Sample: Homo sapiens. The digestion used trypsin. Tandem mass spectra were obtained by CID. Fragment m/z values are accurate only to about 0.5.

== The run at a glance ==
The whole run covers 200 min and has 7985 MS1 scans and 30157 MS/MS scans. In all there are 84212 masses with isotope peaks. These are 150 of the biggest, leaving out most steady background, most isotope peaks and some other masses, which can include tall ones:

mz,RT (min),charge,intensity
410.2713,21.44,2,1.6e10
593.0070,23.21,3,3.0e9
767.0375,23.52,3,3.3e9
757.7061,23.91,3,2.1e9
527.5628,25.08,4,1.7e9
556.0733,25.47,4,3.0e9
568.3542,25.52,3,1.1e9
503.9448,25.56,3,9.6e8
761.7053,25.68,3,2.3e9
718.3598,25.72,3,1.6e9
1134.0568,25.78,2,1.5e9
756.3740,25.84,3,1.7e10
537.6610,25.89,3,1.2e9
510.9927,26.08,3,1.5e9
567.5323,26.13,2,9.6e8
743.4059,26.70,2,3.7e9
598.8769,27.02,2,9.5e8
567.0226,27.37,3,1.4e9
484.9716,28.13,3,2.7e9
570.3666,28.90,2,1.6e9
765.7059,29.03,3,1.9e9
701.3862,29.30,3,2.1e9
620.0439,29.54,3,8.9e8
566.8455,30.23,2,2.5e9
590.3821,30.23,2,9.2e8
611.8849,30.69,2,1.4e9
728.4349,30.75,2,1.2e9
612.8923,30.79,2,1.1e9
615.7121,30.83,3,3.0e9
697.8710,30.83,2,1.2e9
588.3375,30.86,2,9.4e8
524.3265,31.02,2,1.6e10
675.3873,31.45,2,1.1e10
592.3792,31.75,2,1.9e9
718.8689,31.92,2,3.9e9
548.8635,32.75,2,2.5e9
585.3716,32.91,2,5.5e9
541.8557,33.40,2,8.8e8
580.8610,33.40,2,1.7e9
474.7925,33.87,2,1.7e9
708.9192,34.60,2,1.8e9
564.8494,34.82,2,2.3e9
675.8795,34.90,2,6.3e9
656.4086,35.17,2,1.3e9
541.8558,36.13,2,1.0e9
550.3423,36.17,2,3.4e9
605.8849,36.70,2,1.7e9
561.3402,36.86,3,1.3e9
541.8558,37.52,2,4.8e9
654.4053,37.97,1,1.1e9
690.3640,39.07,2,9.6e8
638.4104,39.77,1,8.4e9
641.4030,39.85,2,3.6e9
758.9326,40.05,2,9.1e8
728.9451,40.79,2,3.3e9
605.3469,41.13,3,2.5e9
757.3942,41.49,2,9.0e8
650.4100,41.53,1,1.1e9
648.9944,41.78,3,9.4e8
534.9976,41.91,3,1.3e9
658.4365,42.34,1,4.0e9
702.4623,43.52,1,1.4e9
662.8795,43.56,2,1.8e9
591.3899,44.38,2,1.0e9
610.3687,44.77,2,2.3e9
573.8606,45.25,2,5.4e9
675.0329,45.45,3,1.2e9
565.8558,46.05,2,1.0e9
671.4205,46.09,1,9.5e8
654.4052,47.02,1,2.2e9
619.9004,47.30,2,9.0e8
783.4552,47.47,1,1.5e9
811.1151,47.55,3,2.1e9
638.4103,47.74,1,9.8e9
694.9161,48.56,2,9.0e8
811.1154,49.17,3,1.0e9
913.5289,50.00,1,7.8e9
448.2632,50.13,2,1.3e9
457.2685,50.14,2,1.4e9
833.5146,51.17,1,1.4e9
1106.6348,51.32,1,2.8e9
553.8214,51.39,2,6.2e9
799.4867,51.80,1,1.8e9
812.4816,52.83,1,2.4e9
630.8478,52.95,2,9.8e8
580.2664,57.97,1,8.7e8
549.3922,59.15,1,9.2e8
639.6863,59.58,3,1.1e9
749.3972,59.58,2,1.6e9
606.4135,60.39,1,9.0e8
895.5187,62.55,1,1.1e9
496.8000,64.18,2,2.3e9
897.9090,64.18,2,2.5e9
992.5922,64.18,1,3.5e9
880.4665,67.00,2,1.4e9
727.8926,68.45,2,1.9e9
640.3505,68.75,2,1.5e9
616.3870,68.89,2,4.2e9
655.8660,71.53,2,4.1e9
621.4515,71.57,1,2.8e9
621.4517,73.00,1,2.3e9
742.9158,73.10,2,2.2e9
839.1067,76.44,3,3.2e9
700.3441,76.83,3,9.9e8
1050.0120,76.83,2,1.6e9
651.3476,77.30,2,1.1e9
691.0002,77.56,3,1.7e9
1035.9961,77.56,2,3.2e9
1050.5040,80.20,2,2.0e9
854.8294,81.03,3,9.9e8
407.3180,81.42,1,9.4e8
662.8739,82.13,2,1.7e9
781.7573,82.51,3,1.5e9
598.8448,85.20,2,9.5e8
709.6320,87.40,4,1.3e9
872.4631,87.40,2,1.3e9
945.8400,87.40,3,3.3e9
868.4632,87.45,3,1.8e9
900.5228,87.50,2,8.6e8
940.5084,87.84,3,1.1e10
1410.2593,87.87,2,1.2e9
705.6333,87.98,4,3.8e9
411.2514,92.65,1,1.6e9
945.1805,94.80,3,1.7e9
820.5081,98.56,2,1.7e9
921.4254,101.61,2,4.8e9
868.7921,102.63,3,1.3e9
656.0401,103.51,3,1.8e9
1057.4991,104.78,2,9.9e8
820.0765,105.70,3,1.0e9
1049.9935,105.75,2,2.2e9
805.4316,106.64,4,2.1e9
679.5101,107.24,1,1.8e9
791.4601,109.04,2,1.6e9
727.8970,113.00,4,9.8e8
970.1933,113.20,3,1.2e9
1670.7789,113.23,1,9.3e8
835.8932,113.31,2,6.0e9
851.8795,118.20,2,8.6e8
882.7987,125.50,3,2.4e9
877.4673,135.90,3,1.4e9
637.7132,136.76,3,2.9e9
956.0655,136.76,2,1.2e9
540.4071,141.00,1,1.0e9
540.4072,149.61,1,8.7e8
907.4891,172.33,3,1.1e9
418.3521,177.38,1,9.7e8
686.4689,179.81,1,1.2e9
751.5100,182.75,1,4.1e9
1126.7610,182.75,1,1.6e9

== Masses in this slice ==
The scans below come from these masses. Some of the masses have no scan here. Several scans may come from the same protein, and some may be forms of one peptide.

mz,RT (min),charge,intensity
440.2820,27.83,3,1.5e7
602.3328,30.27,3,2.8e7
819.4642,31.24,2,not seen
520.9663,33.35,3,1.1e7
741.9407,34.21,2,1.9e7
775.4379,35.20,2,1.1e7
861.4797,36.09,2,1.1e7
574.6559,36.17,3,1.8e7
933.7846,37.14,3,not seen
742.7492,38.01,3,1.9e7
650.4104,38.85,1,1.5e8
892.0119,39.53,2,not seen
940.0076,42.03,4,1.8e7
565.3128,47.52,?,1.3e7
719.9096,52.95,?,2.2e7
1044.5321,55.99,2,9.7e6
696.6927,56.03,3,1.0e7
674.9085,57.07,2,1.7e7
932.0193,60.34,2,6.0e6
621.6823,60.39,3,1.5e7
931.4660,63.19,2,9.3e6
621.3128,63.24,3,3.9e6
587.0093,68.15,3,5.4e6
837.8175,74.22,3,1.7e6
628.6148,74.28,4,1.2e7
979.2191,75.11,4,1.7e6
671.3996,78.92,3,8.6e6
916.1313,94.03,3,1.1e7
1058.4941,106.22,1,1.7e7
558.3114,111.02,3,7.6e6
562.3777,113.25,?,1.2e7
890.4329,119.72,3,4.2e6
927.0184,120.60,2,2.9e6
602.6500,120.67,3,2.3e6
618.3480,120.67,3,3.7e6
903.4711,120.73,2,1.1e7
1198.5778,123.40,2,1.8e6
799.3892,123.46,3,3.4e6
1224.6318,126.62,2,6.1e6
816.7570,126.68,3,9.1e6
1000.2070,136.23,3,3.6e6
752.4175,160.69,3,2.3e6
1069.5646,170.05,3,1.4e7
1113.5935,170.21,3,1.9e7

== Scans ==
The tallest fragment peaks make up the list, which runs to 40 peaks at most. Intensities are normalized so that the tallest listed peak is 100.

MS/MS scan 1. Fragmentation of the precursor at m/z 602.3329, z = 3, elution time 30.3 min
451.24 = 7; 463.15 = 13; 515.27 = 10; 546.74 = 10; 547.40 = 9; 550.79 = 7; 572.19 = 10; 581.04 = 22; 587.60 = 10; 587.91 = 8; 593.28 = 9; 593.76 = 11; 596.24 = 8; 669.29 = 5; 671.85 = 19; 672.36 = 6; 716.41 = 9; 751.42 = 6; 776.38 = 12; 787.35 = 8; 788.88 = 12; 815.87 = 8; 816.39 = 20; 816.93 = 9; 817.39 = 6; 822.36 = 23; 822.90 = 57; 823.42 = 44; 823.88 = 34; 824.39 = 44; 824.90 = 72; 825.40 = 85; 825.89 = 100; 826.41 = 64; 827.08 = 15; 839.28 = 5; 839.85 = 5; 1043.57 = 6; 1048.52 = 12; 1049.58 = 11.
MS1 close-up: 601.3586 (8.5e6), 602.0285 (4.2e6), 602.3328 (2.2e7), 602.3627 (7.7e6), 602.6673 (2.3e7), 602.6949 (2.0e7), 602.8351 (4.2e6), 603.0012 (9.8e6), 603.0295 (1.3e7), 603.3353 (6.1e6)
Fragment matches: {"463.15": "y3", "515.27": "b3^2", "550.79": "b4^2", "669.29": "y8^2", "671.85": "b6^2", "776.38": "y6", "816.39": "b8^2"}
Candidates:
1. [TMTpro]-YK[TMTpro]EALEQC[Carbamidomethyl]R (0.90)
Protein: Antigen peptide transporter 2 (TAP2, Q03519)

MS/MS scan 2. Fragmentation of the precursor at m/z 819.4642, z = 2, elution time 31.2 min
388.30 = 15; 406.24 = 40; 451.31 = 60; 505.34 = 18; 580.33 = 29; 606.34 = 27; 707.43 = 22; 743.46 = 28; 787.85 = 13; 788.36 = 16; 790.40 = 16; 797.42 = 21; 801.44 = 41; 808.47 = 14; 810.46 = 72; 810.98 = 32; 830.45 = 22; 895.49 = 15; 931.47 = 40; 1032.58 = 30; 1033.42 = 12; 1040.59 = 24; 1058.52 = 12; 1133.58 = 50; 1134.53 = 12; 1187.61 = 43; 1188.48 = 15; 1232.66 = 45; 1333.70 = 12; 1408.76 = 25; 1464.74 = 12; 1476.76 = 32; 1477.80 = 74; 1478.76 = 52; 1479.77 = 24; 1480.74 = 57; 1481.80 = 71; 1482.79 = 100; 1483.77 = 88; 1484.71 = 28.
Fragment matches: {"406.24": "b1", "451.31": "y1", "505.34": "b2", "580.33": "y2", "606.34": "b3", "707.43": "b4", "743.46": "y3", "790.40": "b5-18", "808.47": "b5", "810.46": "prec-18^2", "830.45": "y4", "895.49": "b6", "931.47": "y5", "1032.58": "y6", "1033.42": "y6 13C", "1040.59": "b7-18", "1058.52": "b7", "1133.58": "y7", "1134.53": "y7 13C", "1187.61": "b8", "1188.48": "b8 13C", "1232.66": "y8"}
Candidates:
1. [TMTpro]-TVTTTSYEK[TMTpro] (0.99)
Protein: Nuclear factor of activated T-cells, cytoplasmic 2 (NFATC2, Q13469)

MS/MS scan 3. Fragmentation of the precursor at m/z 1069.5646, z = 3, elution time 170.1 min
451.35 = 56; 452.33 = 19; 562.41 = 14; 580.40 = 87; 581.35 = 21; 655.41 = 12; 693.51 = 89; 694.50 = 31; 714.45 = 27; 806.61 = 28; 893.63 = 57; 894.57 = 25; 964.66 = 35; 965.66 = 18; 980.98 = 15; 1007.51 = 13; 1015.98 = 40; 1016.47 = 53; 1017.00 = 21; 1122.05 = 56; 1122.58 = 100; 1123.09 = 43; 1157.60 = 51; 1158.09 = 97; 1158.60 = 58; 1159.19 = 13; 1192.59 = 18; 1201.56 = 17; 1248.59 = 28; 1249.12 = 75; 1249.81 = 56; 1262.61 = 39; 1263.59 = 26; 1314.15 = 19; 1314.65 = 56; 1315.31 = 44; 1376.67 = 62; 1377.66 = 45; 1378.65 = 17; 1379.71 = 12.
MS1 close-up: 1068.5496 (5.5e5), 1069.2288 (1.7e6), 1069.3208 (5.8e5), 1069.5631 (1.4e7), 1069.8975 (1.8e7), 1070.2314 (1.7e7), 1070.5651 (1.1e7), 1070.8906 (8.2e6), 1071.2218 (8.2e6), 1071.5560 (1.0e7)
Fragment matches: {"451.35": "y1", "562.41": "y2-18", "580.40": "y2", "581.35": "y2 13C", "693.51": "y3", "694.50": "y3 13C", "714.45": "b3", "806.61": "y4", "893.63": "y5", "894.57": "y5 13C", "964.66": "y6", "965.66": "y6 13C", "1016.47": "b15^2", "1122.05": "b17^2", "1157.60": "b18^2", "1201.56": "b19^2", "1248.59": "b20-18^2", "1262.61": "b8", "1263.59": "b8 13C", "1314.65": "b21^2", "1376.67": "b9", "1377.66": "b9 13C"}
Candidates:
1. [TMTpro]-M[Oxidation]VYSTC[Carbamidomethyl]SLNPIEDEAVIASLLEK[TMTpro] (0.90)
Protein: RNA cytosine C(5)-methyltransferase NSUN2 (NSUN2, Q08J23)

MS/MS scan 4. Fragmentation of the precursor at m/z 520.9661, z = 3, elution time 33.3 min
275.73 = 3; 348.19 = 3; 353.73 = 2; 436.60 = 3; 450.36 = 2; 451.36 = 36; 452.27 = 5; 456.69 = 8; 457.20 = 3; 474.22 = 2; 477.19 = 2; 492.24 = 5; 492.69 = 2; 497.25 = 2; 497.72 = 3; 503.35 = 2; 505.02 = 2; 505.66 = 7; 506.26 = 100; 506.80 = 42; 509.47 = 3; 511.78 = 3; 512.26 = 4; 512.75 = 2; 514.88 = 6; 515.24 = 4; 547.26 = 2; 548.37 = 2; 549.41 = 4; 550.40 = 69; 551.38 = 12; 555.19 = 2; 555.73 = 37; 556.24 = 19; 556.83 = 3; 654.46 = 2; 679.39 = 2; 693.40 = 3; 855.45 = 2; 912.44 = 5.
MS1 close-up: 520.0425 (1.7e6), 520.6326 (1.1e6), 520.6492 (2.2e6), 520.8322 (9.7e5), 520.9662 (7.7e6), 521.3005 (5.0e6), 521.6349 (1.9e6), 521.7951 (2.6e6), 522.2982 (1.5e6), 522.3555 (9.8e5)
Fragment matches: {"451.36": "y1", "452.27": "y1 13C", "457.20": "y5^2", "506.26": "b6^2", "549.41": "b2", "550.40": "y2", "551.38": "y2 13C", "555.73": "b7^2"}
Candidates:
1. [TMTpro]-DEVHPEVK[TMTpro] (0.80)
2. [TMTpro]-DYSGQGVVK[TMTpro] (0.05)
3. something else (0.15)
Different peptides fit this precursor.
Protein: Uncharacterized protein C8orf76 (C8orf76, Q96K31), if the peptide is right

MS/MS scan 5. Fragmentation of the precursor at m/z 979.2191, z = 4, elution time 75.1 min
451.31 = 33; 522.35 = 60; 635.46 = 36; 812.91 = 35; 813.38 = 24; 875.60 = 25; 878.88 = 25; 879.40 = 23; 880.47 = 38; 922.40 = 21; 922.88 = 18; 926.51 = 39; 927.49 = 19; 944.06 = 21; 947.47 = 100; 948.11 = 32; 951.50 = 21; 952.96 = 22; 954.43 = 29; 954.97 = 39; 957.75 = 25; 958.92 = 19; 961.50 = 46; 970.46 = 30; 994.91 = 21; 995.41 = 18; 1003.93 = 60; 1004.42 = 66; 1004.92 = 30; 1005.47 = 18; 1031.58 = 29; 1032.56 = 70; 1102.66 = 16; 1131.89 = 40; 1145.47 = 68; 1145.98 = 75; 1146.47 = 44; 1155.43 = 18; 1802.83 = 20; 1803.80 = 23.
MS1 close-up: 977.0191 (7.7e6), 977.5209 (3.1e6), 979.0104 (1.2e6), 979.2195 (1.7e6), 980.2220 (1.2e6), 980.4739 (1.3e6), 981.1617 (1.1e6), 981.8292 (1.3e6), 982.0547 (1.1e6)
Fragment matches: {"451.31": "y1", "522.35": "y2", "635.46": "y3", "812.91": "y12^2", "875.60": "a7", "878.88": "b16^2", "922.40": "b17^2", "954.43": "y15^2", "994.91": "b18-18^2", "1003.93": "b18^2", "1031.58": "b9", "1032.56": "b19^2", "1102.66": "b10", "1145.98": "b21^2"}
Candidates:
1. [TMTpro]-ANDGGLAAGAPAM[Oxidation]HMASYGPEPC[Carbamidomethyl]TDNSDSLIAK[TMTpro] (0.45)
2. [TMTpro]-ANDGGLAAGAPAMHM[Oxidation]ASYGPEPC[Carbamidomethyl]TDNSDSLIAK[TMTpro] (0.45)
The doubt is over which residue is modified.
Protein: A-kinase anchor protein 8 (AKAP8, O43823)

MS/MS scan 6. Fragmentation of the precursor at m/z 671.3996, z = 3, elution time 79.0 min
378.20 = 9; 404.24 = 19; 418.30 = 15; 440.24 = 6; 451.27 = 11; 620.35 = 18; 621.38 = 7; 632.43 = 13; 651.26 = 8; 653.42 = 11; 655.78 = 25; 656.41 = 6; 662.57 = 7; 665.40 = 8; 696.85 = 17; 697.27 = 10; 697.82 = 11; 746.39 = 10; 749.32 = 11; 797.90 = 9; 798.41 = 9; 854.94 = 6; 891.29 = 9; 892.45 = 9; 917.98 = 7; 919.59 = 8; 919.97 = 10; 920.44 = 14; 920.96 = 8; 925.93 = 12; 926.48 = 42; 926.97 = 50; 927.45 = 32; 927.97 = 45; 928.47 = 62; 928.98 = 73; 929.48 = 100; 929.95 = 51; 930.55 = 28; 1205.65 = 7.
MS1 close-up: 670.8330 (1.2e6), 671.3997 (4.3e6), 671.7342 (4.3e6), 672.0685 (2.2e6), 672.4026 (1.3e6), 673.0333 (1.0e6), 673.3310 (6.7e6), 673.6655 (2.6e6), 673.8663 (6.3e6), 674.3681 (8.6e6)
Fragment matches: {"404.24": "y4^2", "418.30": "b1", "620.35": "b3", "621.38": "b3 13C", "632.43": "y8^2", "665.40": "prec-18^3", "696.85": "y9^2", "749.32": "b4", "798.41": "y11^2", "919.97": "b11^2", "1205.65": "b8"}
Candidates:
1. [TMTpro]-LSDETLLEISK[TMTpro]R (0.90)
Protein: Hexokinase-2 (HK2, P52789)

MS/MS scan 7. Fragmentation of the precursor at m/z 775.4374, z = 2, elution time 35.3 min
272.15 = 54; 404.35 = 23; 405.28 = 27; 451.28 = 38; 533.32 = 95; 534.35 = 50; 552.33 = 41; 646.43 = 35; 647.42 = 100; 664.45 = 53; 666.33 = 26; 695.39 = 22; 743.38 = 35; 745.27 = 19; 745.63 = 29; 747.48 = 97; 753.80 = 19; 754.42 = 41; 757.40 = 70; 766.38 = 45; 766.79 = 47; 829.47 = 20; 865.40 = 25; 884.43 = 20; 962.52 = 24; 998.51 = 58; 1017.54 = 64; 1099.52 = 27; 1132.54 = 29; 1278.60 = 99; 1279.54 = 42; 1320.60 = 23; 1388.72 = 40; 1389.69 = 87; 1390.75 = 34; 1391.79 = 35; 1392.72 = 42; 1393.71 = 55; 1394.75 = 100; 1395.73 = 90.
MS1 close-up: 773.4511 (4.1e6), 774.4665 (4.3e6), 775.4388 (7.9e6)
Fragment matches: {"451.28": "y1", "533.32": "b2", "666.33": "y3", "766.79": "prec-18^2", "829.47": "y4", "884.43": "b5", "1017.54": "y6", "1099.52": "b7", "1132.54": "y7"}
Candidates:
1. [TMTpro]-LDSTYSQK[TMTpro] (0.99)
Protein: Regulator of G-protein signaling 3 (RGS3, P49796)

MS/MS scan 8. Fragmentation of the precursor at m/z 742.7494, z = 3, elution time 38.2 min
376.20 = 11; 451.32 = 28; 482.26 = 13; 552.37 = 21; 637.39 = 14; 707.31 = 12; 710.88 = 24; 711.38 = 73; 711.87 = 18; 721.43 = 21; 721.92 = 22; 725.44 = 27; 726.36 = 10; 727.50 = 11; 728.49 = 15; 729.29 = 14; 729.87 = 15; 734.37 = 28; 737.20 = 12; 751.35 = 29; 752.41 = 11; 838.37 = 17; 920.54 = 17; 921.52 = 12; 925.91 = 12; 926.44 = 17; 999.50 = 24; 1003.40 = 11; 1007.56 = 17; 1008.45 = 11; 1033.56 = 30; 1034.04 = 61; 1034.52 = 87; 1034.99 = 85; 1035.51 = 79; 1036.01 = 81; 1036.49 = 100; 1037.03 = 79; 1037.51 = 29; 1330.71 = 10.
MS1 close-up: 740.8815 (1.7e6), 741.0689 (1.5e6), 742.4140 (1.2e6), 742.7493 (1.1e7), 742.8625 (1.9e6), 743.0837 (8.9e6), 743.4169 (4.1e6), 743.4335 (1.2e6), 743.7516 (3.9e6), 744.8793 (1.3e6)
Fragment matches: {"376.20": "b1", "451.32": "y1", "552.37": "y2", "751.35": "b4", "752.41": "b4 13C", "838.37": "b12^2", "926.44": "y13^2", "1007.56": "y6", "1008.45": "y6 13C"}
Candidates:
1. [TMTpro]-AFLDRPSQPTQETK[TMTpro] (0.90)
Protein: Thioredoxin-interacting protein (TXNIP, Q9H3M7)

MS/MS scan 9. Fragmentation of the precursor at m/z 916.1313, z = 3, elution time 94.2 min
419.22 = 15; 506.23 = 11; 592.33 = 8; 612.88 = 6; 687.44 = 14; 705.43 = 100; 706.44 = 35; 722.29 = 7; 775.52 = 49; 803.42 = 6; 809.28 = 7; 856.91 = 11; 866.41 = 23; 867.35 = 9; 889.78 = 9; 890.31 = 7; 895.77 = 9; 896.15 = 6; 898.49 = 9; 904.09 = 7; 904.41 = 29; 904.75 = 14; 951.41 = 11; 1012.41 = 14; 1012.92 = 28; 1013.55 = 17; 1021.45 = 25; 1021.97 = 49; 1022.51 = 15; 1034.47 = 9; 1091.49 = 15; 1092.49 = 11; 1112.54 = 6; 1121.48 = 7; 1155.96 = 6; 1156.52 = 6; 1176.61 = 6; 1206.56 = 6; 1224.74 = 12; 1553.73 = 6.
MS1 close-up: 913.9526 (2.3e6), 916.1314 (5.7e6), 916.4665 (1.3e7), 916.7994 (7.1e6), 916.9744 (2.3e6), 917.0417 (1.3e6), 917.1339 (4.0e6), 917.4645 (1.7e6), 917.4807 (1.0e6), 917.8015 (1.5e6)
Fragment matches: {"419.22": "y3", "506.23": "y4", "592.33": "b3", "612.88": "b9^2", "687.44": "b4-18", "705.43": "b4", "706.44": "b4 13C", "722.29": "y6", "809.28": "y7", "856.91": "b15^2", "866.41": "y8", "867.35": "y8 13C", "1012.41": "y21-18^2", "1021.97": "y21^2", "1034.47": "y10", "1091.49": "y11", "1092.49": "y11 13C", "1121.48": "y23^2", "1206.56": "y12", "1224.74": "b9"}
Candidates:
1. [TMTpro]-TVSLPPPDLGTGTDGPAGSDTSPFR (0.99)
Protein: tRNA (adenine(58)-N(1))-methyltransferase catalytic subunit TRMT61A (TRMT61A, Q96FX7)

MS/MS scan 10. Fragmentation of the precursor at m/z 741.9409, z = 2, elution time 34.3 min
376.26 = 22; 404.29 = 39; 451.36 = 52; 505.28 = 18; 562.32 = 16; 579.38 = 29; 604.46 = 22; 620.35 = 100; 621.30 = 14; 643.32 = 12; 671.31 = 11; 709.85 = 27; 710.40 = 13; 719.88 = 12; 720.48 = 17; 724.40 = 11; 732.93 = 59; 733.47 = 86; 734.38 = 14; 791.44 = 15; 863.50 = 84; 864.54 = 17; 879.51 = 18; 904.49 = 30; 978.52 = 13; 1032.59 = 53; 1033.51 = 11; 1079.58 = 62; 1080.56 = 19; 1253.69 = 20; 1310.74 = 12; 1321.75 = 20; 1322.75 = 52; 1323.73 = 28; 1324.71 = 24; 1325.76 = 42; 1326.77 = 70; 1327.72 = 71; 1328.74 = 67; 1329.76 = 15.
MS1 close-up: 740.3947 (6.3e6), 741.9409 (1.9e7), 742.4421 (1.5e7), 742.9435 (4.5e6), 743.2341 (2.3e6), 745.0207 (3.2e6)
Fragment matches: {"376.26": "a1", "404.29": "b1", "451.36": "y1", "505.28": "b2", "562.32": "y2-17", "579.38": "y2", "620.35": "b3", "621.30": "b3 13C", "732.93": "prec-18^2", "791.44": "b5", "863.50": "y5", "864.54": "y5 13C", "904.49": "b6", "978.52": "y6", "1032.59": "b7", "1033.51": "b7 13C", "1079.58": "y7", "1080.56": "y7 13C"}
Candidates:
1. [TMTpro]-VTDNGLQK[TMTpro] (0.99)
Protein: Hexokinase-2 (HK2, P52789)

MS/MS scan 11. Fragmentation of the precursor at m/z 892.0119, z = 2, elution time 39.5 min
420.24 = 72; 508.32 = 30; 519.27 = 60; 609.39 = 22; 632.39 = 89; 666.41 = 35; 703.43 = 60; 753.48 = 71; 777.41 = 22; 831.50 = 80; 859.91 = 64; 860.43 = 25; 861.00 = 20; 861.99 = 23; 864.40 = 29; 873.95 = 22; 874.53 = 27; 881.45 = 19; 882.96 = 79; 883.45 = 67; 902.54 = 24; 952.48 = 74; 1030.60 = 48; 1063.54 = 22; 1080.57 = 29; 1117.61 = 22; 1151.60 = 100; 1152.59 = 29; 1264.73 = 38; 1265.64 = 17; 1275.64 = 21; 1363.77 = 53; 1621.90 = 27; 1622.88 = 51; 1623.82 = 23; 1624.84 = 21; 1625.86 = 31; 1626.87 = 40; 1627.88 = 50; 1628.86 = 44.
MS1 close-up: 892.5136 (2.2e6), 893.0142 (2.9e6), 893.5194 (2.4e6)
Fragment matches: {"420.24": "b1", "508.32": "y2", "519.27": "b2", "609.39": "y3", "632.39": "b3", "666.41": "y4", "703.43": "b4", "753.48": "y5", "831.50": "b5", "864.40": "y6-17", "874.53": "a6", "881.45": "y6", "882.96": "prec-18^2", "902.54": "b6", "952.48": "y7", "1030.60": "b7", "1063.54": "y8-17", "1080.57": "y8", "1117.61": "b8", "1151.60": "y9", "1152.59": "y9 13C", "1264.73": "y10", "1265.64": "y10 13C", "1275.64": "b10", "1363.77": "y11"}
Candidates:
1. [TMTpro]-DVIAQAQSGTGK[TMTpro] (0.99)
Protein: Eukaryotic initiation factor 4A-I (EIF4A1, P60842) (or a close relative)

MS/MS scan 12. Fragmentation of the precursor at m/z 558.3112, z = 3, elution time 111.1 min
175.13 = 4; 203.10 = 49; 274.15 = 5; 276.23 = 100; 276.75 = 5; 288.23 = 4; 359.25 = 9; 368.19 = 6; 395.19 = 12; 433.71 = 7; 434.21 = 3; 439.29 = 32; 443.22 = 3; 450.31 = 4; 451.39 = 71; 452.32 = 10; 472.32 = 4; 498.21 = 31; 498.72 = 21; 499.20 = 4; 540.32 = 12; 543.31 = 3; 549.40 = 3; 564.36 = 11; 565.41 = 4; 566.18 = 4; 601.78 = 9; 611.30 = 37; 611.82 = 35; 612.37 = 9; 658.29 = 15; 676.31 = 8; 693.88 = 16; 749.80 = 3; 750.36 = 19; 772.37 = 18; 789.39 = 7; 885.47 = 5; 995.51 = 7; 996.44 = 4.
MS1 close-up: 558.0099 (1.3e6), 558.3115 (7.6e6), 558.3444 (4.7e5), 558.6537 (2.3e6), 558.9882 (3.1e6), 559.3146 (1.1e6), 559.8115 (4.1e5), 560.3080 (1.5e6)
Fragment matches: no ion series assigned
Candidates: unassigned

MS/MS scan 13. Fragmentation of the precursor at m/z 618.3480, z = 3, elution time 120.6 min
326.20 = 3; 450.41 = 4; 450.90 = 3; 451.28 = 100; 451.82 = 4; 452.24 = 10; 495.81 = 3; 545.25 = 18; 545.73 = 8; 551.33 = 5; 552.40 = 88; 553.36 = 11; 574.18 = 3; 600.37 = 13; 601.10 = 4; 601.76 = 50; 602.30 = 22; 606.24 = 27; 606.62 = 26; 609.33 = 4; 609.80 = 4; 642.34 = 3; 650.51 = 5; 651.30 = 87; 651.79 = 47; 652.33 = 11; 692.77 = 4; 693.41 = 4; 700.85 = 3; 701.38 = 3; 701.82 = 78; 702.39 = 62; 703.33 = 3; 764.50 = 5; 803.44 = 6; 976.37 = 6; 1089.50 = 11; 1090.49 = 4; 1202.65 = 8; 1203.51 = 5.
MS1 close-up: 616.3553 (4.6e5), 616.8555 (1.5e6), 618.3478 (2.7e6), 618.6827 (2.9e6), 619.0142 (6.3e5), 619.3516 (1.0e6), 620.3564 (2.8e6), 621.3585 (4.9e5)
Fragment matches: {"326.20": "y3^2", "451.28": "y1", "495.81": "y6^2", "545.25": "b10^2", "552.40": "y2", "553.36": "y2 13C", "574.18": "b5", "601.76": "b11^2", "642.34": "b12-18^2", "651.79": "b12^2", "692.77": "b13-18^2", "701.82": "b13^2", "764.50": "y4", "803.44": "y12-18^2", "976.37": "b9", "1089.50": "b10", "1090.49": "b10 13C", "1202.65": "b11", "1203.51": "b11 13C"}
Candidates:
1. NDSEQFAALLLVTK[TMTpro] (0.99)
Protein: Neurochondrin (NCDN, Q9UBB6)

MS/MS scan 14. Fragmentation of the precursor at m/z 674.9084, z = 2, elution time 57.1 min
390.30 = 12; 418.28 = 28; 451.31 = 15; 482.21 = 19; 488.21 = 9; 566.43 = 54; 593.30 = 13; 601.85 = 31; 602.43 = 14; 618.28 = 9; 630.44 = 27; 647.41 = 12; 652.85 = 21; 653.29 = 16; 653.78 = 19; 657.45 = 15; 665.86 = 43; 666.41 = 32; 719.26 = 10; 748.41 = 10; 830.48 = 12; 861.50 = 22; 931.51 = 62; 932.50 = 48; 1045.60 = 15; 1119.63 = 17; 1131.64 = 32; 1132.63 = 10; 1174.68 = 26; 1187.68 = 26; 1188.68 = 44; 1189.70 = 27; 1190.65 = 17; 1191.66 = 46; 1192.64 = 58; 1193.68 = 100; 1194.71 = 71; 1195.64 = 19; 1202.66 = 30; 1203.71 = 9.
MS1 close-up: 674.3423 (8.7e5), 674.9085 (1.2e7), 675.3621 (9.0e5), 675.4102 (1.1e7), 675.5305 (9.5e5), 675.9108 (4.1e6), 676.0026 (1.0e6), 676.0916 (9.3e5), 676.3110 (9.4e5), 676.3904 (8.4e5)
Fragment matches: {"390.30": "a1", "418.28": "b1", "488.21": "y4", "630.44": "b3-17", "647.41": "b3", "665.86": "prec-18^2", "748.41": "b4", "830.48": "y7", "861.50": "b5", "931.51": "y8", "1045.60": "b7", "1174.68": "b8"}
Candidates:
1. [TMTpro]-LTQTLAIER (0.99)
Protein: Septin-1 (SEPTIN1, Q8WYJ6)

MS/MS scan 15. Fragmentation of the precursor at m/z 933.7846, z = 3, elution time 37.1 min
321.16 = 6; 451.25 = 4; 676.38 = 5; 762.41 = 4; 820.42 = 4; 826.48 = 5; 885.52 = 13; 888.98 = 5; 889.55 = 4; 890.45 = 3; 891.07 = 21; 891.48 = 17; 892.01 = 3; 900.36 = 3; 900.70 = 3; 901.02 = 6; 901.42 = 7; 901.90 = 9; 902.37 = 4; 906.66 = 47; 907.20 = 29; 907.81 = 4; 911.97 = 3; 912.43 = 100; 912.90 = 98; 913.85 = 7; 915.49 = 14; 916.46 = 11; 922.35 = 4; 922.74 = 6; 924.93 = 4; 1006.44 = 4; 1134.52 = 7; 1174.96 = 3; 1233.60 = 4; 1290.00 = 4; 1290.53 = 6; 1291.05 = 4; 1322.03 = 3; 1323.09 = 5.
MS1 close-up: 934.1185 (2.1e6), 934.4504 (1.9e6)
Fragment matches: {"451.25": "y1", "676.38": "b3", "820.42": "b5", "826.48": "y4", "1006.44": "b6", "1134.52": "b7", "1174.96": "b17^2", "1233.60": "b8"}
Candidates:
1. [TMTpro]-LEESGWQVNNNM[Oxidation]NHNM[Oxidation]NK[TMTpro] (0.90)
Protein: Disks large-associated protein 5 (DLGAP5, Q15398)

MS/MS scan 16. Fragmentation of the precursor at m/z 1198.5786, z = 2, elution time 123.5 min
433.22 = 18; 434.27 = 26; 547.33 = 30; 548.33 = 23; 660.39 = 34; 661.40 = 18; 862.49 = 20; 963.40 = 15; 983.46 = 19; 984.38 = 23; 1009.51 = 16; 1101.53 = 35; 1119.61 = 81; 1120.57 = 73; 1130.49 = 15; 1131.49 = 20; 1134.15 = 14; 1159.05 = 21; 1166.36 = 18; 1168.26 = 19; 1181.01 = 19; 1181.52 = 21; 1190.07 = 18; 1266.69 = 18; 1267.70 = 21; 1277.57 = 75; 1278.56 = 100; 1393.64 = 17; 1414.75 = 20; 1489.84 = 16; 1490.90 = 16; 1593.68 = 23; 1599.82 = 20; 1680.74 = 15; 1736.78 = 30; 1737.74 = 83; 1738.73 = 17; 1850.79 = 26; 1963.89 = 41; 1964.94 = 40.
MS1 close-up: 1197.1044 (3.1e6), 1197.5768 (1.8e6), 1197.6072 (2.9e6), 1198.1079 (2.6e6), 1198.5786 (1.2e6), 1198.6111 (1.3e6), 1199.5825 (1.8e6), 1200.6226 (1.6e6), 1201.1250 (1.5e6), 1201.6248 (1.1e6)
Fragment matches: {"433.22": "y3", "434.27": "b1", "547.33": "b2", "660.39": "b3", "661.40": "b3 13C", "983.46": "y8", "1101.53": "b8-18", "1119.61": "b8", "1120.57": "b8 13C", "1130.49": "y9", "1266.69": "b9", "1277.57": "y10", "1736.78": "y15", "1963.89": "b15", "1964.94": "b15 13C"}
Candidates:
1. [TMTpro]-ELIGSSLDFFGQSYDEER (0.90)
Protein: Kinesin-like protein KIF14 (KIF14, Q15058)

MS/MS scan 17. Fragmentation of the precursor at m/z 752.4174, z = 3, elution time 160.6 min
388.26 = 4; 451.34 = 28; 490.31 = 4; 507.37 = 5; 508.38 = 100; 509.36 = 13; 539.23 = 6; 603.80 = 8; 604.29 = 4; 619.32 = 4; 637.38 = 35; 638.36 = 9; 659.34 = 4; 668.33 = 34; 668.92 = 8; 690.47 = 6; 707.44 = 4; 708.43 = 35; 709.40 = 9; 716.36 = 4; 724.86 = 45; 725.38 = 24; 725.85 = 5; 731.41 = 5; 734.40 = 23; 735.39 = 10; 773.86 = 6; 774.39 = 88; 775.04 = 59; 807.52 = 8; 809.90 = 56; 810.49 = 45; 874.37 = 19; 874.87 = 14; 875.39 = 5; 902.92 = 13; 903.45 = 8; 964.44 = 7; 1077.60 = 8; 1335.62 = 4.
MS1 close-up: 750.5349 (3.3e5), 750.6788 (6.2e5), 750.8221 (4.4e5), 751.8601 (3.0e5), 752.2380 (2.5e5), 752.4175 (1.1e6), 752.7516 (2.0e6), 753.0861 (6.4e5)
Fragment matches: {"451.34": "y1", "490.31": "y2-18", "508.38": "y2", "509.36": "y2 13C", "539.23": "b7^2", "603.80": "b8^2", "619.32": "y3-18", "637.38": "y3", "638.36": "y3 13C", "659.34": "b9-18^2", "668.33": "b9^2", "690.47": "y4-18", "707.44": "b3", "708.43": "y4", "709.40": "y4 13C", "724.86": "b10^2", "774.39": "b11^2", "775.04": "y12^2", "807.52": "y5", "809.90": "b12^2", "874.37": "b13^2", "902.92": "b14^2", "964.44": "b6", "1077.60": "b7", "1335.62": "b9"}
Candidates:
1. [TMTpro]-SEWGSLLEELVAEGK[TMTpro] (0.99)
Protein: ATP-dependent 6-phosphofructokinase, liver type (PFKL, P17858)

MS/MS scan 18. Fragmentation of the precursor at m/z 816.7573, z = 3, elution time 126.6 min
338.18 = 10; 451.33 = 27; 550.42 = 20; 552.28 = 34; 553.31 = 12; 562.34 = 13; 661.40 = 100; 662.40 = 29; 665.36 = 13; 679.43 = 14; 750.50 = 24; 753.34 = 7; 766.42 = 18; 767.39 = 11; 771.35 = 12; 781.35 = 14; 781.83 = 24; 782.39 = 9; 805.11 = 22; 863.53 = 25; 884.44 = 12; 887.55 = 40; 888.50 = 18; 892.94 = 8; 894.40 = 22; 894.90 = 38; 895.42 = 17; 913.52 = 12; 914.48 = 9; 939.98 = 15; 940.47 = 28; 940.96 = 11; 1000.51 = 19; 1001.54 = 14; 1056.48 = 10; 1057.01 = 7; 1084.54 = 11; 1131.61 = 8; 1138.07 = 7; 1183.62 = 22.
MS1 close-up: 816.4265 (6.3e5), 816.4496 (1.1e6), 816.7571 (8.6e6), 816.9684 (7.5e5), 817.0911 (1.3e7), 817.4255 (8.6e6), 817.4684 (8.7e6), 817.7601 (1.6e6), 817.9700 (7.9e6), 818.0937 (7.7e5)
Fragment matches: {"338.18": "y2", "552.28": "y4", "553.31": "y4 13C", "562.34": "b3", "661.40": "b4", "662.40": "b4 13C", "665.36": "y5", "766.42": "y6", "767.39": "y6 13C", "781.83": "y13^2", "887.55": "b6", "888.50": "b6 13C", "892.94": "b14^2", "894.90": "y15^2", "913.52": "y7", "914.48": "y7 13C", "939.98": "b15-18^2", "1000.51": "y8", "1001.54": "y8 13C", "1131.61": "b8", "1138.07": "b18^2"}
Candidates:
1. [TMTpro]-GTVVPEPFSTESFTLDVYR (0.99)
Protein: UDP-N-acetylglucosamine transferase subunit ALG13 (ALG13, Q9NP73)

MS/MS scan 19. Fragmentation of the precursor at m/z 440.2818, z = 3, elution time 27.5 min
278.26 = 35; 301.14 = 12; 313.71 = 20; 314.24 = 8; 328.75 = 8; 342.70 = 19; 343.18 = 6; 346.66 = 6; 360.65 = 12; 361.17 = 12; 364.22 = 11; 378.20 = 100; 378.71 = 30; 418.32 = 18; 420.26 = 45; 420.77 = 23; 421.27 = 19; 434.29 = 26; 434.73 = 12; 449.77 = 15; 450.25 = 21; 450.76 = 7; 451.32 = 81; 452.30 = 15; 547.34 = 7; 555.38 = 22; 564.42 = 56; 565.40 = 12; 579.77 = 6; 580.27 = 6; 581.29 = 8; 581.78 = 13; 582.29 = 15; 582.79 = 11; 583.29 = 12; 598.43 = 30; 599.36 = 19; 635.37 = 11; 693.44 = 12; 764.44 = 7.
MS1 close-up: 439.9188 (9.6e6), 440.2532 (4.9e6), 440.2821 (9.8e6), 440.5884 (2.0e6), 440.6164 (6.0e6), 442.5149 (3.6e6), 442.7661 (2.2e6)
Fragment matches: {"342.70": "b4^2", "378.20": "b5^2", "451.32": "y1", "452.30": "y1 13C", "547.34": "y2-17", "564.42": "y2", "565.40": "y2 13C", "635.37": "y3"}
Candidates:
1. [TMTpro]-GPQPALK[TMTpro] (0.95)
Protein: Protein phosphatase Slingshot homolog 3 (SSH3, Q8TE77)

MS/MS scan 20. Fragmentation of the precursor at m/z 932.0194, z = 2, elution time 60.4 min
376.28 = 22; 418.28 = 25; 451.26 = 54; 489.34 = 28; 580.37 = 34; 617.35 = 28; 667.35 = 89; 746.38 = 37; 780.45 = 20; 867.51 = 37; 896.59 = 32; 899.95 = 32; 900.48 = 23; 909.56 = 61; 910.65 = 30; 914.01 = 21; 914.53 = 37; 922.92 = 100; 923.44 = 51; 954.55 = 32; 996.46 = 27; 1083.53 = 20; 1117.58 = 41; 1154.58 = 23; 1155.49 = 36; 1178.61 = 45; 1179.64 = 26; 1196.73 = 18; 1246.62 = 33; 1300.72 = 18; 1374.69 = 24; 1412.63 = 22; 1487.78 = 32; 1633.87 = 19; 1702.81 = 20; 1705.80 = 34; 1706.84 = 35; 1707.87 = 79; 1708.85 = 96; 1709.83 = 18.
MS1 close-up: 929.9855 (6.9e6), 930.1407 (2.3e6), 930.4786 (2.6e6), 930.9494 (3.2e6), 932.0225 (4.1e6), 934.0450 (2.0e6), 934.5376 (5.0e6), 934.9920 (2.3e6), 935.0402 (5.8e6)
Fragment matches: {"376.28": "b1", "451.26": "y1", "489.34": "b2", "580.37": "y2", "617.35": "b3", "667.35": "y3", "746.38": "b4", "780.45": "y4", "867.51": "y5", "909.56": "b5", "910.65": "b5 13C", "922.92": "prec-18^2", "954.55": "y6", "996.46": "b6", "1083.53": "b7", "1117.58": "y7", "1178.61": "b8-18", "1196.73": "b8", "1246.62": "y8", "1374.69": "y9", "1412.63": "b10", "1487.78": "y10"}
Candidates:
1. [TMTpro]-ALQEYSSISEK[TMTpro] (0.99)
Protein: Uncharacterized protein C8orf76 (C8orf76, Q96K31) (or a close relative)

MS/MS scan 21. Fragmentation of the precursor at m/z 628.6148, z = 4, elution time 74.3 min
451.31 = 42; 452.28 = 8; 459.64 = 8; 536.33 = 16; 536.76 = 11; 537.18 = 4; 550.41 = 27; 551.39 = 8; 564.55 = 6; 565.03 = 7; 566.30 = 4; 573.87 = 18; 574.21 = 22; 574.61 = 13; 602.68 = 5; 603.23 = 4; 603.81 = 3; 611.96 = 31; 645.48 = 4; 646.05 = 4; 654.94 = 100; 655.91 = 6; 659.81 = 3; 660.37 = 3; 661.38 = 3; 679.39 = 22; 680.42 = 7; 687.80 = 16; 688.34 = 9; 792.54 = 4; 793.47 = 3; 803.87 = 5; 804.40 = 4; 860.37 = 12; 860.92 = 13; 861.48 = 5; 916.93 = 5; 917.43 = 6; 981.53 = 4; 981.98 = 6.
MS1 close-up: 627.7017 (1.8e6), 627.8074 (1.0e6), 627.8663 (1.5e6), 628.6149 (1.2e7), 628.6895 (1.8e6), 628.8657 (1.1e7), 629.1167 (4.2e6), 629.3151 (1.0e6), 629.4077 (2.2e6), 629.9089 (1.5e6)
Fragment matches: {"451.31": "y1", "452.28": "y1 13C", "536.33": "b11^3", "550.41": "y2", "551.39": "y2 13C", "574.21": "b12^3", "611.96": "b13^3", "654.94": "b14^3", "679.39": "y3", "680.42": "y3 13C", "687.80": "b15^3", "792.54": "y4", "860.92": "b12^2", "981.53": "b14^2"}
Candidates:
1. [TMTpro]-TLEHLQLSHDQLLEVK[TMTpro] (0.90)
Protein: Hexokinase-2 (HK2, P52789)

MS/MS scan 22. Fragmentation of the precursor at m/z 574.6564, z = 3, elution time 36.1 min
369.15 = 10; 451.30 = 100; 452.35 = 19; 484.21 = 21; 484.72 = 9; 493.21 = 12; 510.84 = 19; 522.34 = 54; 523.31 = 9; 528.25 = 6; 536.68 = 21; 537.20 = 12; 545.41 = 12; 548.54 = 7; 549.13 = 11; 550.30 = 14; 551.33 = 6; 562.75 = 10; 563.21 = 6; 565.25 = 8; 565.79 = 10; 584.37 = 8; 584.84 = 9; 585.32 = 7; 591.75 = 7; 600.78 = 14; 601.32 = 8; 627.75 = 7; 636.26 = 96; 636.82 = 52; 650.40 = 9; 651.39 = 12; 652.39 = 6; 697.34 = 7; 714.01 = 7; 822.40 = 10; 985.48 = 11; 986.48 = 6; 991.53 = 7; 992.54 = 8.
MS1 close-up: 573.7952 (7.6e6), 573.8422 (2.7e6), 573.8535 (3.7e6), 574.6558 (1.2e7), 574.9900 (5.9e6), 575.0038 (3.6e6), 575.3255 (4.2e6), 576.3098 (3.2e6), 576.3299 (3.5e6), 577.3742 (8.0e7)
Fragment matches: {"369.15": "y4^2", "451.30": "y1", "452.35": "y1 13C", "484.21": "b6-18^2", "493.21": "b6^2", "522.34": "y2", "523.31": "y2 13C", "536.68": "b7^2", "565.79": "y7^2", "591.75": "b8-18^2", "636.26": "b9^2", "650.40": "y3", "822.40": "b5", "985.48": "b6", "986.48": "b6 13C"}
Candidates:
1. [TMTpro]-LSSETYSQAK[TMTpro] (0.99)
Protein: RNA cytosine C(5)-methyltransferase NSUN2 (NSUN2, Q08J23)

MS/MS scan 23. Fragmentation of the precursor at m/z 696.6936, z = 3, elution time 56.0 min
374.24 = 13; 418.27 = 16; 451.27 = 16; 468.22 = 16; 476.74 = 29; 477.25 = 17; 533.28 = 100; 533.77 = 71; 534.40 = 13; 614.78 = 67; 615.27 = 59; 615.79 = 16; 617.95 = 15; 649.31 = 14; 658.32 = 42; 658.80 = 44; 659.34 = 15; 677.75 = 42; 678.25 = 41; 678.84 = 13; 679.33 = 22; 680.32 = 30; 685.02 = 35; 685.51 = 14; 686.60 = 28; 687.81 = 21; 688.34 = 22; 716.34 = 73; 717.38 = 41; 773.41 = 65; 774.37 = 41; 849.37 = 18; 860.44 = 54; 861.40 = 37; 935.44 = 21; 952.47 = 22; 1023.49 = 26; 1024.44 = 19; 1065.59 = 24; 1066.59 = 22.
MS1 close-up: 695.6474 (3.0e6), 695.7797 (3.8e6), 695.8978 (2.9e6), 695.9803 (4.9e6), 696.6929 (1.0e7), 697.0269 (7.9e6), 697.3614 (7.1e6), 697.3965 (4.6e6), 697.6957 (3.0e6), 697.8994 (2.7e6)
Fragment matches: {"374.24": "y3", "468.22": "b1", "476.74": "b5^2", "649.31": "b8-18^2", "658.80": "b8^2", "688.34": "y13-18^2", "716.34": "y7", "717.38": "y7 13C", "773.41": "y8", "774.37": "y8 13C", "860.44": "y9", "861.40": "y9 13C", "935.44": "b5-17", "952.47": "b5", "1023.49": "y10", "1024.44": "y10 13C", "1065.59": "b6"}
Candidates:
1. [TMTpro]-YLNEQLYSGPSSAAQR (0.90)
Protein: Ribosomal RNA-processing protein 8 (RRP8, O43159)

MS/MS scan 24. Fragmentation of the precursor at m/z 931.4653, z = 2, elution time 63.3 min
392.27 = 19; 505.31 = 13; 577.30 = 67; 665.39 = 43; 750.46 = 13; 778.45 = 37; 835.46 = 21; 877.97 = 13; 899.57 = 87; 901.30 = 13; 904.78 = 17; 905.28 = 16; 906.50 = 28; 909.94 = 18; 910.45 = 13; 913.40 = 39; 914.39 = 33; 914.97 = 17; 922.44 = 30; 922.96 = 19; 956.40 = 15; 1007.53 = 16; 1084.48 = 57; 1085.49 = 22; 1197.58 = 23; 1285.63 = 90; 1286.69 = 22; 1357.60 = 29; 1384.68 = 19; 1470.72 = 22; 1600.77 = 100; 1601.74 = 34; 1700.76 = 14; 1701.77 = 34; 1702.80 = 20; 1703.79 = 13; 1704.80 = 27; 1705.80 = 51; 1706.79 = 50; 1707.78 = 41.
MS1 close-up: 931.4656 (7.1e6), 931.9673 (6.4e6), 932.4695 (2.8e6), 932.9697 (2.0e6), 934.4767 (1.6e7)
Fragment matches: {"392.27": "b1", "505.31": "b2", "577.30": "y5", "665.39": "b3", "750.46": "a4", "778.45": "b4", "835.46": "b5", "906.50": "b6", "922.44": "prec-18^2", "956.40": "y8", "1007.53": "b7", "1084.48": "y10", "1085.49": "y10 13C", "1197.58": "y11", "1285.63": "b9", "1286.69": "b9 13C", "1357.60": "y12", "1384.68": "b10", "1470.72": "y13", "1600.77": "b12", "1601.74": "b12 13C"}
Candidates:
1. [TMTpro]-SLC[Carbamidomethyl]IGATYDVTDSR (0.99)
Protein: Pescadillo homolog (PES1, O00541)

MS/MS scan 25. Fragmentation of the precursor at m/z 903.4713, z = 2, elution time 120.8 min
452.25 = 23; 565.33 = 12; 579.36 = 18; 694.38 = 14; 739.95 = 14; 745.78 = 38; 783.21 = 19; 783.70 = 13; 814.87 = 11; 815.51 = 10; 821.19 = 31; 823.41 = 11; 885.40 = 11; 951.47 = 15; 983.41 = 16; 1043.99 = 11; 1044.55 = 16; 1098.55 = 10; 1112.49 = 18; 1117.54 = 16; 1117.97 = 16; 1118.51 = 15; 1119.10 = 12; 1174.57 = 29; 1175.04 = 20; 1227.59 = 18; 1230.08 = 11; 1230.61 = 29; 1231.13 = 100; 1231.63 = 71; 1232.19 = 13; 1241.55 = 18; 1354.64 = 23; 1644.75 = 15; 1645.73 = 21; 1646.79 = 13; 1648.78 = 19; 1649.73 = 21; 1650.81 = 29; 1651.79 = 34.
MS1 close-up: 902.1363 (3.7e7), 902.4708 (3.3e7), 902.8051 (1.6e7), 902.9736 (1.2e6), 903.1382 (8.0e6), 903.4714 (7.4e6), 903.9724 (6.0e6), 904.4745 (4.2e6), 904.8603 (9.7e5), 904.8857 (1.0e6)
Fragment matches: {"452.25": "b1", "565.33": "b2", "579.36": "y4", "694.38": "b3", "823.41": "b4", "951.47": "b5", "983.41": "y7", "1098.55": "b6", "1112.49": "y8", "1227.59": "b7", "1241.55": "y9", "1354.64": "y10"}
Candidates:
1. [TMTpro]-FIEEQFEQYLR (0.99)
Protein: Septin-1 (SEPTIN1, Q8WYJ6)

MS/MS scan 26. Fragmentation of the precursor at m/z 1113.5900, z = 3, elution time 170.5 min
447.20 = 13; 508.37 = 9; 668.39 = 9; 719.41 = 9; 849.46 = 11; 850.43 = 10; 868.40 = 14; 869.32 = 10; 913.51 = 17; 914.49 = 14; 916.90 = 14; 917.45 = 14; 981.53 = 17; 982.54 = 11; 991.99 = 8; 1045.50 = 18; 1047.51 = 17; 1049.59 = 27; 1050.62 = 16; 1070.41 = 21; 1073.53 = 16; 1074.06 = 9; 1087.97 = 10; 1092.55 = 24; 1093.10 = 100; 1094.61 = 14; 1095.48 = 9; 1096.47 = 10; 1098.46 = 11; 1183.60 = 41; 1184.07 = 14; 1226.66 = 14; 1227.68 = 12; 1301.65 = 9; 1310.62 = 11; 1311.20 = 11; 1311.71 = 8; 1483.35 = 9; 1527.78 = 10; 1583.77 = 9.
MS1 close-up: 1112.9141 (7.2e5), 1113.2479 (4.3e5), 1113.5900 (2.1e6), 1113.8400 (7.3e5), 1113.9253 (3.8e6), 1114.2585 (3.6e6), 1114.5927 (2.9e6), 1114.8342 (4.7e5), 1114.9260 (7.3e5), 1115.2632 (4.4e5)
Fragment matches: {"447.20": "b4", "719.41": "y7", "868.40": "b7", "869.32": "b7 13C", "913.51": "y9", "916.90": "b23^3", "981.53": "b8", "982.54": "b8 13C", "991.99": "b15-17^2 or b15-18^2", "1094.61": "b9", "1095.48": "b9 13C", "1226.66": "y12", "1227.68": "y12 13C", "1310.62": "b21^2"}
Candidates:
1. [Acetyl]-SFVAYEELIK[TMTpro]EGDTAILSLGHGAM[Oxidation]VAVR (0.90)
Protein: tRNA (adenine(58)-N(1))-methyltransferase catalytic subunit TRMT61A (TRMT61A, Q96FX7)

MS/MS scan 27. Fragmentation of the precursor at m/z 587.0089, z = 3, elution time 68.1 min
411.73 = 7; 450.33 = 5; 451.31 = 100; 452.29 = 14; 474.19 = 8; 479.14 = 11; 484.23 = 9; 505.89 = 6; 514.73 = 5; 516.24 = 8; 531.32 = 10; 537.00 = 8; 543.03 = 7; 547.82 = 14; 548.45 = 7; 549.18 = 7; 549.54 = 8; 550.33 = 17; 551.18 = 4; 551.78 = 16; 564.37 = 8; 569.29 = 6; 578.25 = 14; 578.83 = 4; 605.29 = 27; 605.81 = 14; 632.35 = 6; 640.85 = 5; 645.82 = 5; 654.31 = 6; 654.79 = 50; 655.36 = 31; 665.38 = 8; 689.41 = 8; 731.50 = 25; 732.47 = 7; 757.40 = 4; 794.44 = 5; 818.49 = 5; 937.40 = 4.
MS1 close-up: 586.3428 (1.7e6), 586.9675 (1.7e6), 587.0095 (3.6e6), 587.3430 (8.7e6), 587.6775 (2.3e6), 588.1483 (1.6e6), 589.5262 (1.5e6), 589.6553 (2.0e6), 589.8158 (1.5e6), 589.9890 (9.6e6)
Fragment matches: {"451.31": "y1", "452.29": "y1 13C", "474.19": "b6-18^2", "514.73": "y6^2", "531.32": "b2", "547.82": "b7^2", "550.33": "y2", "551.18": "y2 13C", "564.37": "y7^2", "605.29": "b8^2", "632.35": "b3", "645.82": "b9-18^2", "654.79": "b9^2", "665.38": "y3", "731.50": "b4", "732.47": "b4 13C", "794.44": "y4", "818.49": "b5"}
Candidates:
1. [TMTpro]-IITVSM[Oxidation]EDVK[TMTpro] (0.99)
Protein: RNA cytosine C(5)-methyltransferase NSUN2 (NSUN2, Q08J23)

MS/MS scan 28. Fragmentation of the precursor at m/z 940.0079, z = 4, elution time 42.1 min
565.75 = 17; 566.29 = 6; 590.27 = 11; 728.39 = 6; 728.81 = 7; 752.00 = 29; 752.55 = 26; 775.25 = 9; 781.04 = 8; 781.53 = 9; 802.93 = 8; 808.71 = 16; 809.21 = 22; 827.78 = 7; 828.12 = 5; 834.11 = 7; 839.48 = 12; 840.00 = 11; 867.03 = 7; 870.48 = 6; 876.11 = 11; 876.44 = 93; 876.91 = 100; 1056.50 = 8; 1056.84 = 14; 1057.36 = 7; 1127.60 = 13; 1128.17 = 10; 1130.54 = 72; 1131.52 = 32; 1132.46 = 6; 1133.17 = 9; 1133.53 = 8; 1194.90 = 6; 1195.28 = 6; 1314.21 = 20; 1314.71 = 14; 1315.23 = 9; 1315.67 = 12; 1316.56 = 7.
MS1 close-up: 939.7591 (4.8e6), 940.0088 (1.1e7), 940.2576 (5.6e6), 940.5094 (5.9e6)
Fragment matches: {"565.75": "y10^2", "590.27": "y5", "752.55": "y14^2", "781.53": "b14^3", "867.03": "y17^2", "876.91": "b17^3", "1056.84": "b11^2 or b22^3", "1128.17": "b13^2", "1130.54": "y10", "1131.52": "y10 13C", "1314.21": "b17^2"}
Candidates:
1. [TMTpro]-K[TMTpro]K[TMTpro]EGVILTNESAASTGQPDNDVTEGQR (0.90)
Protein: RNA cytosine C(5)-methyltransferase NSUN2 (NSUN2, Q08J23)

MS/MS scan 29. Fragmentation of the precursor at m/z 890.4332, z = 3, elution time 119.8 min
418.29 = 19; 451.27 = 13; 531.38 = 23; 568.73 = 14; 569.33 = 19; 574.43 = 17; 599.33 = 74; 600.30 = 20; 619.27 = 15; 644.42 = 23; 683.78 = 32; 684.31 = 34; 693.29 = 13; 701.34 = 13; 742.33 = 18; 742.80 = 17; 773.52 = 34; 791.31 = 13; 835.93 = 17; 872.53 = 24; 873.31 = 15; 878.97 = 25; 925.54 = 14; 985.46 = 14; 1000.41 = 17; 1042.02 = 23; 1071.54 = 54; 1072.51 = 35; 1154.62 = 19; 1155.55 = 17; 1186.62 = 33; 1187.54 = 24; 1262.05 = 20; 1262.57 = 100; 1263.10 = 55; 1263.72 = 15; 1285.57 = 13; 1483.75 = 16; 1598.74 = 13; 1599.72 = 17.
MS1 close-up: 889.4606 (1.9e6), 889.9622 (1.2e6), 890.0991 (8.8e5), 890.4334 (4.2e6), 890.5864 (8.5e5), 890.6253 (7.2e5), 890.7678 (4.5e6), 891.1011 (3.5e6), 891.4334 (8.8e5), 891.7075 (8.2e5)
Fragment matches: {"599.33": "b2", "600.30": "b2 13C", "684.31": "y6-17", "701.34": "y6", "742.33": "b10^2", "872.53": "b5-18", "985.46": "b14^2", "1071.54": "y9", "1072.51": "y9 13C", "1154.62": "b7", "1186.62": "y10", "1187.54": "y10 13C", "1262.57": "b19^2", "1285.57": "y11", "1483.75": "b10", "1598.74": "b11"}
Candidates:
1. [TMTpro]-FM[Oxidation]PPPTYTEVDPC[Carbamidomethyl]ILNNNVQ (0.90)
Protein: Thioredoxin-interacting protein (TXNIP, Q9H3M7)

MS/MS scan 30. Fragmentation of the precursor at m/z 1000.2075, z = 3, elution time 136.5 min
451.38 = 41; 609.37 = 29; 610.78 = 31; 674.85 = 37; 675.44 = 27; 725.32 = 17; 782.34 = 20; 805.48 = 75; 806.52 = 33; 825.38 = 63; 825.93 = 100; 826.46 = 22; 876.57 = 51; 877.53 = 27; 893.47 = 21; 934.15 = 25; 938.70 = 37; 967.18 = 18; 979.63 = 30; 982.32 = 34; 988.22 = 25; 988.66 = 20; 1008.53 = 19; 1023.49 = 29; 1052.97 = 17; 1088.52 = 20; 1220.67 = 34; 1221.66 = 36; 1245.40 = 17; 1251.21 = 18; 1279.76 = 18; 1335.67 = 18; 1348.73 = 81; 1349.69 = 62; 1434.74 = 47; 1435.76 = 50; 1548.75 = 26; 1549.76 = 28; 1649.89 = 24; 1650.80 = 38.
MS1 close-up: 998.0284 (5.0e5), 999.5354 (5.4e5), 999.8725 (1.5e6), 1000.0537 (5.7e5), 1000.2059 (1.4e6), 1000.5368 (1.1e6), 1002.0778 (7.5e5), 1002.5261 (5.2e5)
Fragment matches: {"451.38": "y1", "609.37": "y3", "674.85": "y10^2", "725.32": "y11^2", "782.34": "y12^2", "805.48": "y5", "806.52": "y5 13C", "825.93": "b12^2", "876.57": "y6", "877.53": "y6 13C", "893.47": "b5", "938.70": "y15^2", "988.22": "b15^2", "1008.53": "b6", "1023.49": "y7", "1052.97": "y17^2 or b16-18^2", "1088.52": "b17-18^2 or b17-17^2", "1220.67": "b8", "1335.67": "b9", "1348.73": "y10", "1349.69": "y10 13C", "1434.74": "b10", "1435.76": "b10 13C", "1548.75": "b11", "1549.76": "b11 13C", "1649.89": "b12"}
Candidates:
1. [TMTpro]-NFEVVDLVDVNTPDLM[Oxidation]APVSAK[TMTpro] picked at isotope +1 (0.99)
Protein: Thioredoxin-interacting protein (TXNIP, Q9H3M7)

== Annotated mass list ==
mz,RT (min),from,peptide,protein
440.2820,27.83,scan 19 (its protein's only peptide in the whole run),[TMTpro]-GPQPALK[TMTpro],SSH3 (rests on one peptide)
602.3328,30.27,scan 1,[TMTpro]-YK[TMTpro]EALEQC[Carbamidomethyl]R,TAP2
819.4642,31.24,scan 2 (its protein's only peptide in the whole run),[TMTpro]-TVTTTSYEK[TMTpro],NFATC2 (rests on one peptide)
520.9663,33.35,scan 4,[TMTpro]-DEVHPEVK[TMTpro] (uncertain),"C8orf76, if the peptide is right"
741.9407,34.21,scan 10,[TMTpro]-VTDNGLQK[TMTpro],HK2
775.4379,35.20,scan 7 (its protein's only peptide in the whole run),[TMTpro]-LDSTYSQK[TMTpro],RGS3 (rests on one peptide)
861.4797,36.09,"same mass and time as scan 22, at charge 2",[TMTpro]-LSSETYSQAK[TMTpro],NSUN2
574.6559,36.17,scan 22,[TMTpro]-LSSETYSQAK[TMTpro],NSUN2
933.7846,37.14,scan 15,[TMTpro]-LEESGWQVNNNM[Oxidation]NHNM[Oxidation]NK[TMTpro],DLGAP5
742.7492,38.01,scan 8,[TMTpro]-AFLDRPSQPTQETK[TMTpro],TXNIP
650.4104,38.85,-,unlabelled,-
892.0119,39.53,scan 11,[TMTpro]-DVIAQAQSGTGK[TMTpro],EIF4A1 (or a close relative)
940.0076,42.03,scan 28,[TMTpro]-K[TMTpro]K[TMTpro]EGVILTNESAASTGQPDNDVTEGQR,NSUN2
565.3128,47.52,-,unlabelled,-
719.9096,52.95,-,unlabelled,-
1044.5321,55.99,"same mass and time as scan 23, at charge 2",[TMTpro]-YLNEQLYSGPSSAAQR,RRP8
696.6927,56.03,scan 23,[TMTpro]-YLNEQLYSGPSSAAQR,RRP8
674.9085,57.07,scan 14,[TMTpro]-LTQTLAIER,SEPTIN1
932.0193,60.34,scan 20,[TMTpro]-ALQEYSSISEK[TMTpro],C8orf76 (or a close relative)
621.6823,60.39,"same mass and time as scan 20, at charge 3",[TMTpro]-ALQEYSSISEK[TMTpro],C8orf76 (or a close relative)
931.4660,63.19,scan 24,[TMTpro]-SLC[Carbamidomethyl]IGATYDVTDSR,PES1
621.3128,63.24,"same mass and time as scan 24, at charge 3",[TMTpro]-SLC[Carbamidomethyl]IGATYDVTDSR,PES1
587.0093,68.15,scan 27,[TMTpro]-IITVSM[Oxidation]EDVK[TMTpro],NSUN2
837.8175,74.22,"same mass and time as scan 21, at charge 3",[TMTpro]-TLEHLQLSHDQLLEVK[TMTpro],HK2
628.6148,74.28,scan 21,[TMTpro]-TLEHLQLSHDQLLEVK[TMTpro],HK2
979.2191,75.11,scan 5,[TMTpro]-ANDGGLAAGAPAM[Oxidation]HMASYGPEPC[Carbamidomethyl]TDNSDSLIAK[TMTpro] (site uncertain),AKAP8
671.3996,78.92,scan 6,[TMTpro]-LSDETLLEISK[TMTpro]R,HK2
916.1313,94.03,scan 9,[TMTpro]-TVSLPPPDLGTGTDGPAGSDTSPFR,TRMT61A
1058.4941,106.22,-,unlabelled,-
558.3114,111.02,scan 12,unlabelled,-
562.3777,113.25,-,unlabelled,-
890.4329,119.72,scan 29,[TMTpro]-FM[Oxidation]PPPTYTEVDPC[Carbamidomethyl]ILNNNVQ,TXNIP
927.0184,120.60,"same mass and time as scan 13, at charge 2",NDSEQFAALLLVTK[TMTpro],NCDN
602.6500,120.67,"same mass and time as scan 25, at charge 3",[TMTpro]-FIEEQFEQYLR,SEPTIN1
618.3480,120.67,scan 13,NDSEQFAALLLVTK[TMTpro],NCDN
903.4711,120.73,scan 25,[TMTpro]-FIEEQFEQYLR,SEPTIN1
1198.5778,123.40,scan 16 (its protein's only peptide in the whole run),[TMTpro]-ELIGSSLDFFGQSYDEER,KIF14 (rests on one peptide)
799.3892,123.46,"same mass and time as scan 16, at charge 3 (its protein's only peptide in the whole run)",[TMTpro]-ELIGSSLDFFGQSYDEER,KIF14 (rests on one peptide)
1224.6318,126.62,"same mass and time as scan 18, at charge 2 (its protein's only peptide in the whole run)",[TMTpro]-GTVVPEPFSTESFTLDVYR,ALG13 (rests on one peptide)
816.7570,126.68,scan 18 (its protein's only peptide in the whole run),[TMTpro]-GTVVPEPFSTESFTLDVYR,ALG13 (rests on one peptide)
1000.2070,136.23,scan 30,[TMTpro]-NFEVVDLVDVNTPDLM[Oxidation]APVSAK[TMTpro] picked at isotope +1,TXNIP
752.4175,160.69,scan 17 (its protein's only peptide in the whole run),[TMTpro]-SEWGSLLEELVAEGK[TMTpro],PFKL (rests on one peptide)
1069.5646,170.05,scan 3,[TMTpro]-M[Oxidation]VYSTC[Carbamidomethyl]SLNPIEDEAVIASLLEK[TMTpro],NSUN2
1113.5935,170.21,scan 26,[Acetyl]-SFVAYEELIK[TMTpro]EGDTAILSLGHGAM[Oxidation]VAVR,TRMT61A

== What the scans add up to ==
- Scans 3, 22, 27 and 28: 4 peptides of RNA cytosine C(5)-methyltransferase NSUN2 (NSUN2, Q08J23). These scans cover residues 316-338, 619-628, 641-650 and 711-737 of its 767 residues.
- Scans 6, 10 and 21: 3 peptides of Hexokinase-2 (HK2, P52789). These scans cover residues 31-42, 97-104 and 473-488 of its 917 residues.
- Scans 8, 29 and 30: 3 peptides of Thioredoxin-interacting protein (TXNIP, Q9H3M7). These scans cover residues 127-140, 142-163 and 372-391 of its 391 residues.
- Scans 9 and 26: 2 peptides of tRNA (adenine(58)-N(1))-methyltransferase catalytic subunit TRMT61A (TRMT61A, Q96FX7). These scans cover residues 2-29 and 242-266 of its 289 residues.
- Scans 14 and 25: 2 peptides of Septin-1 (SEPTIN1, Q8WYJ6). These scans cover residues 68-76 and 114-124 of its 372 residues.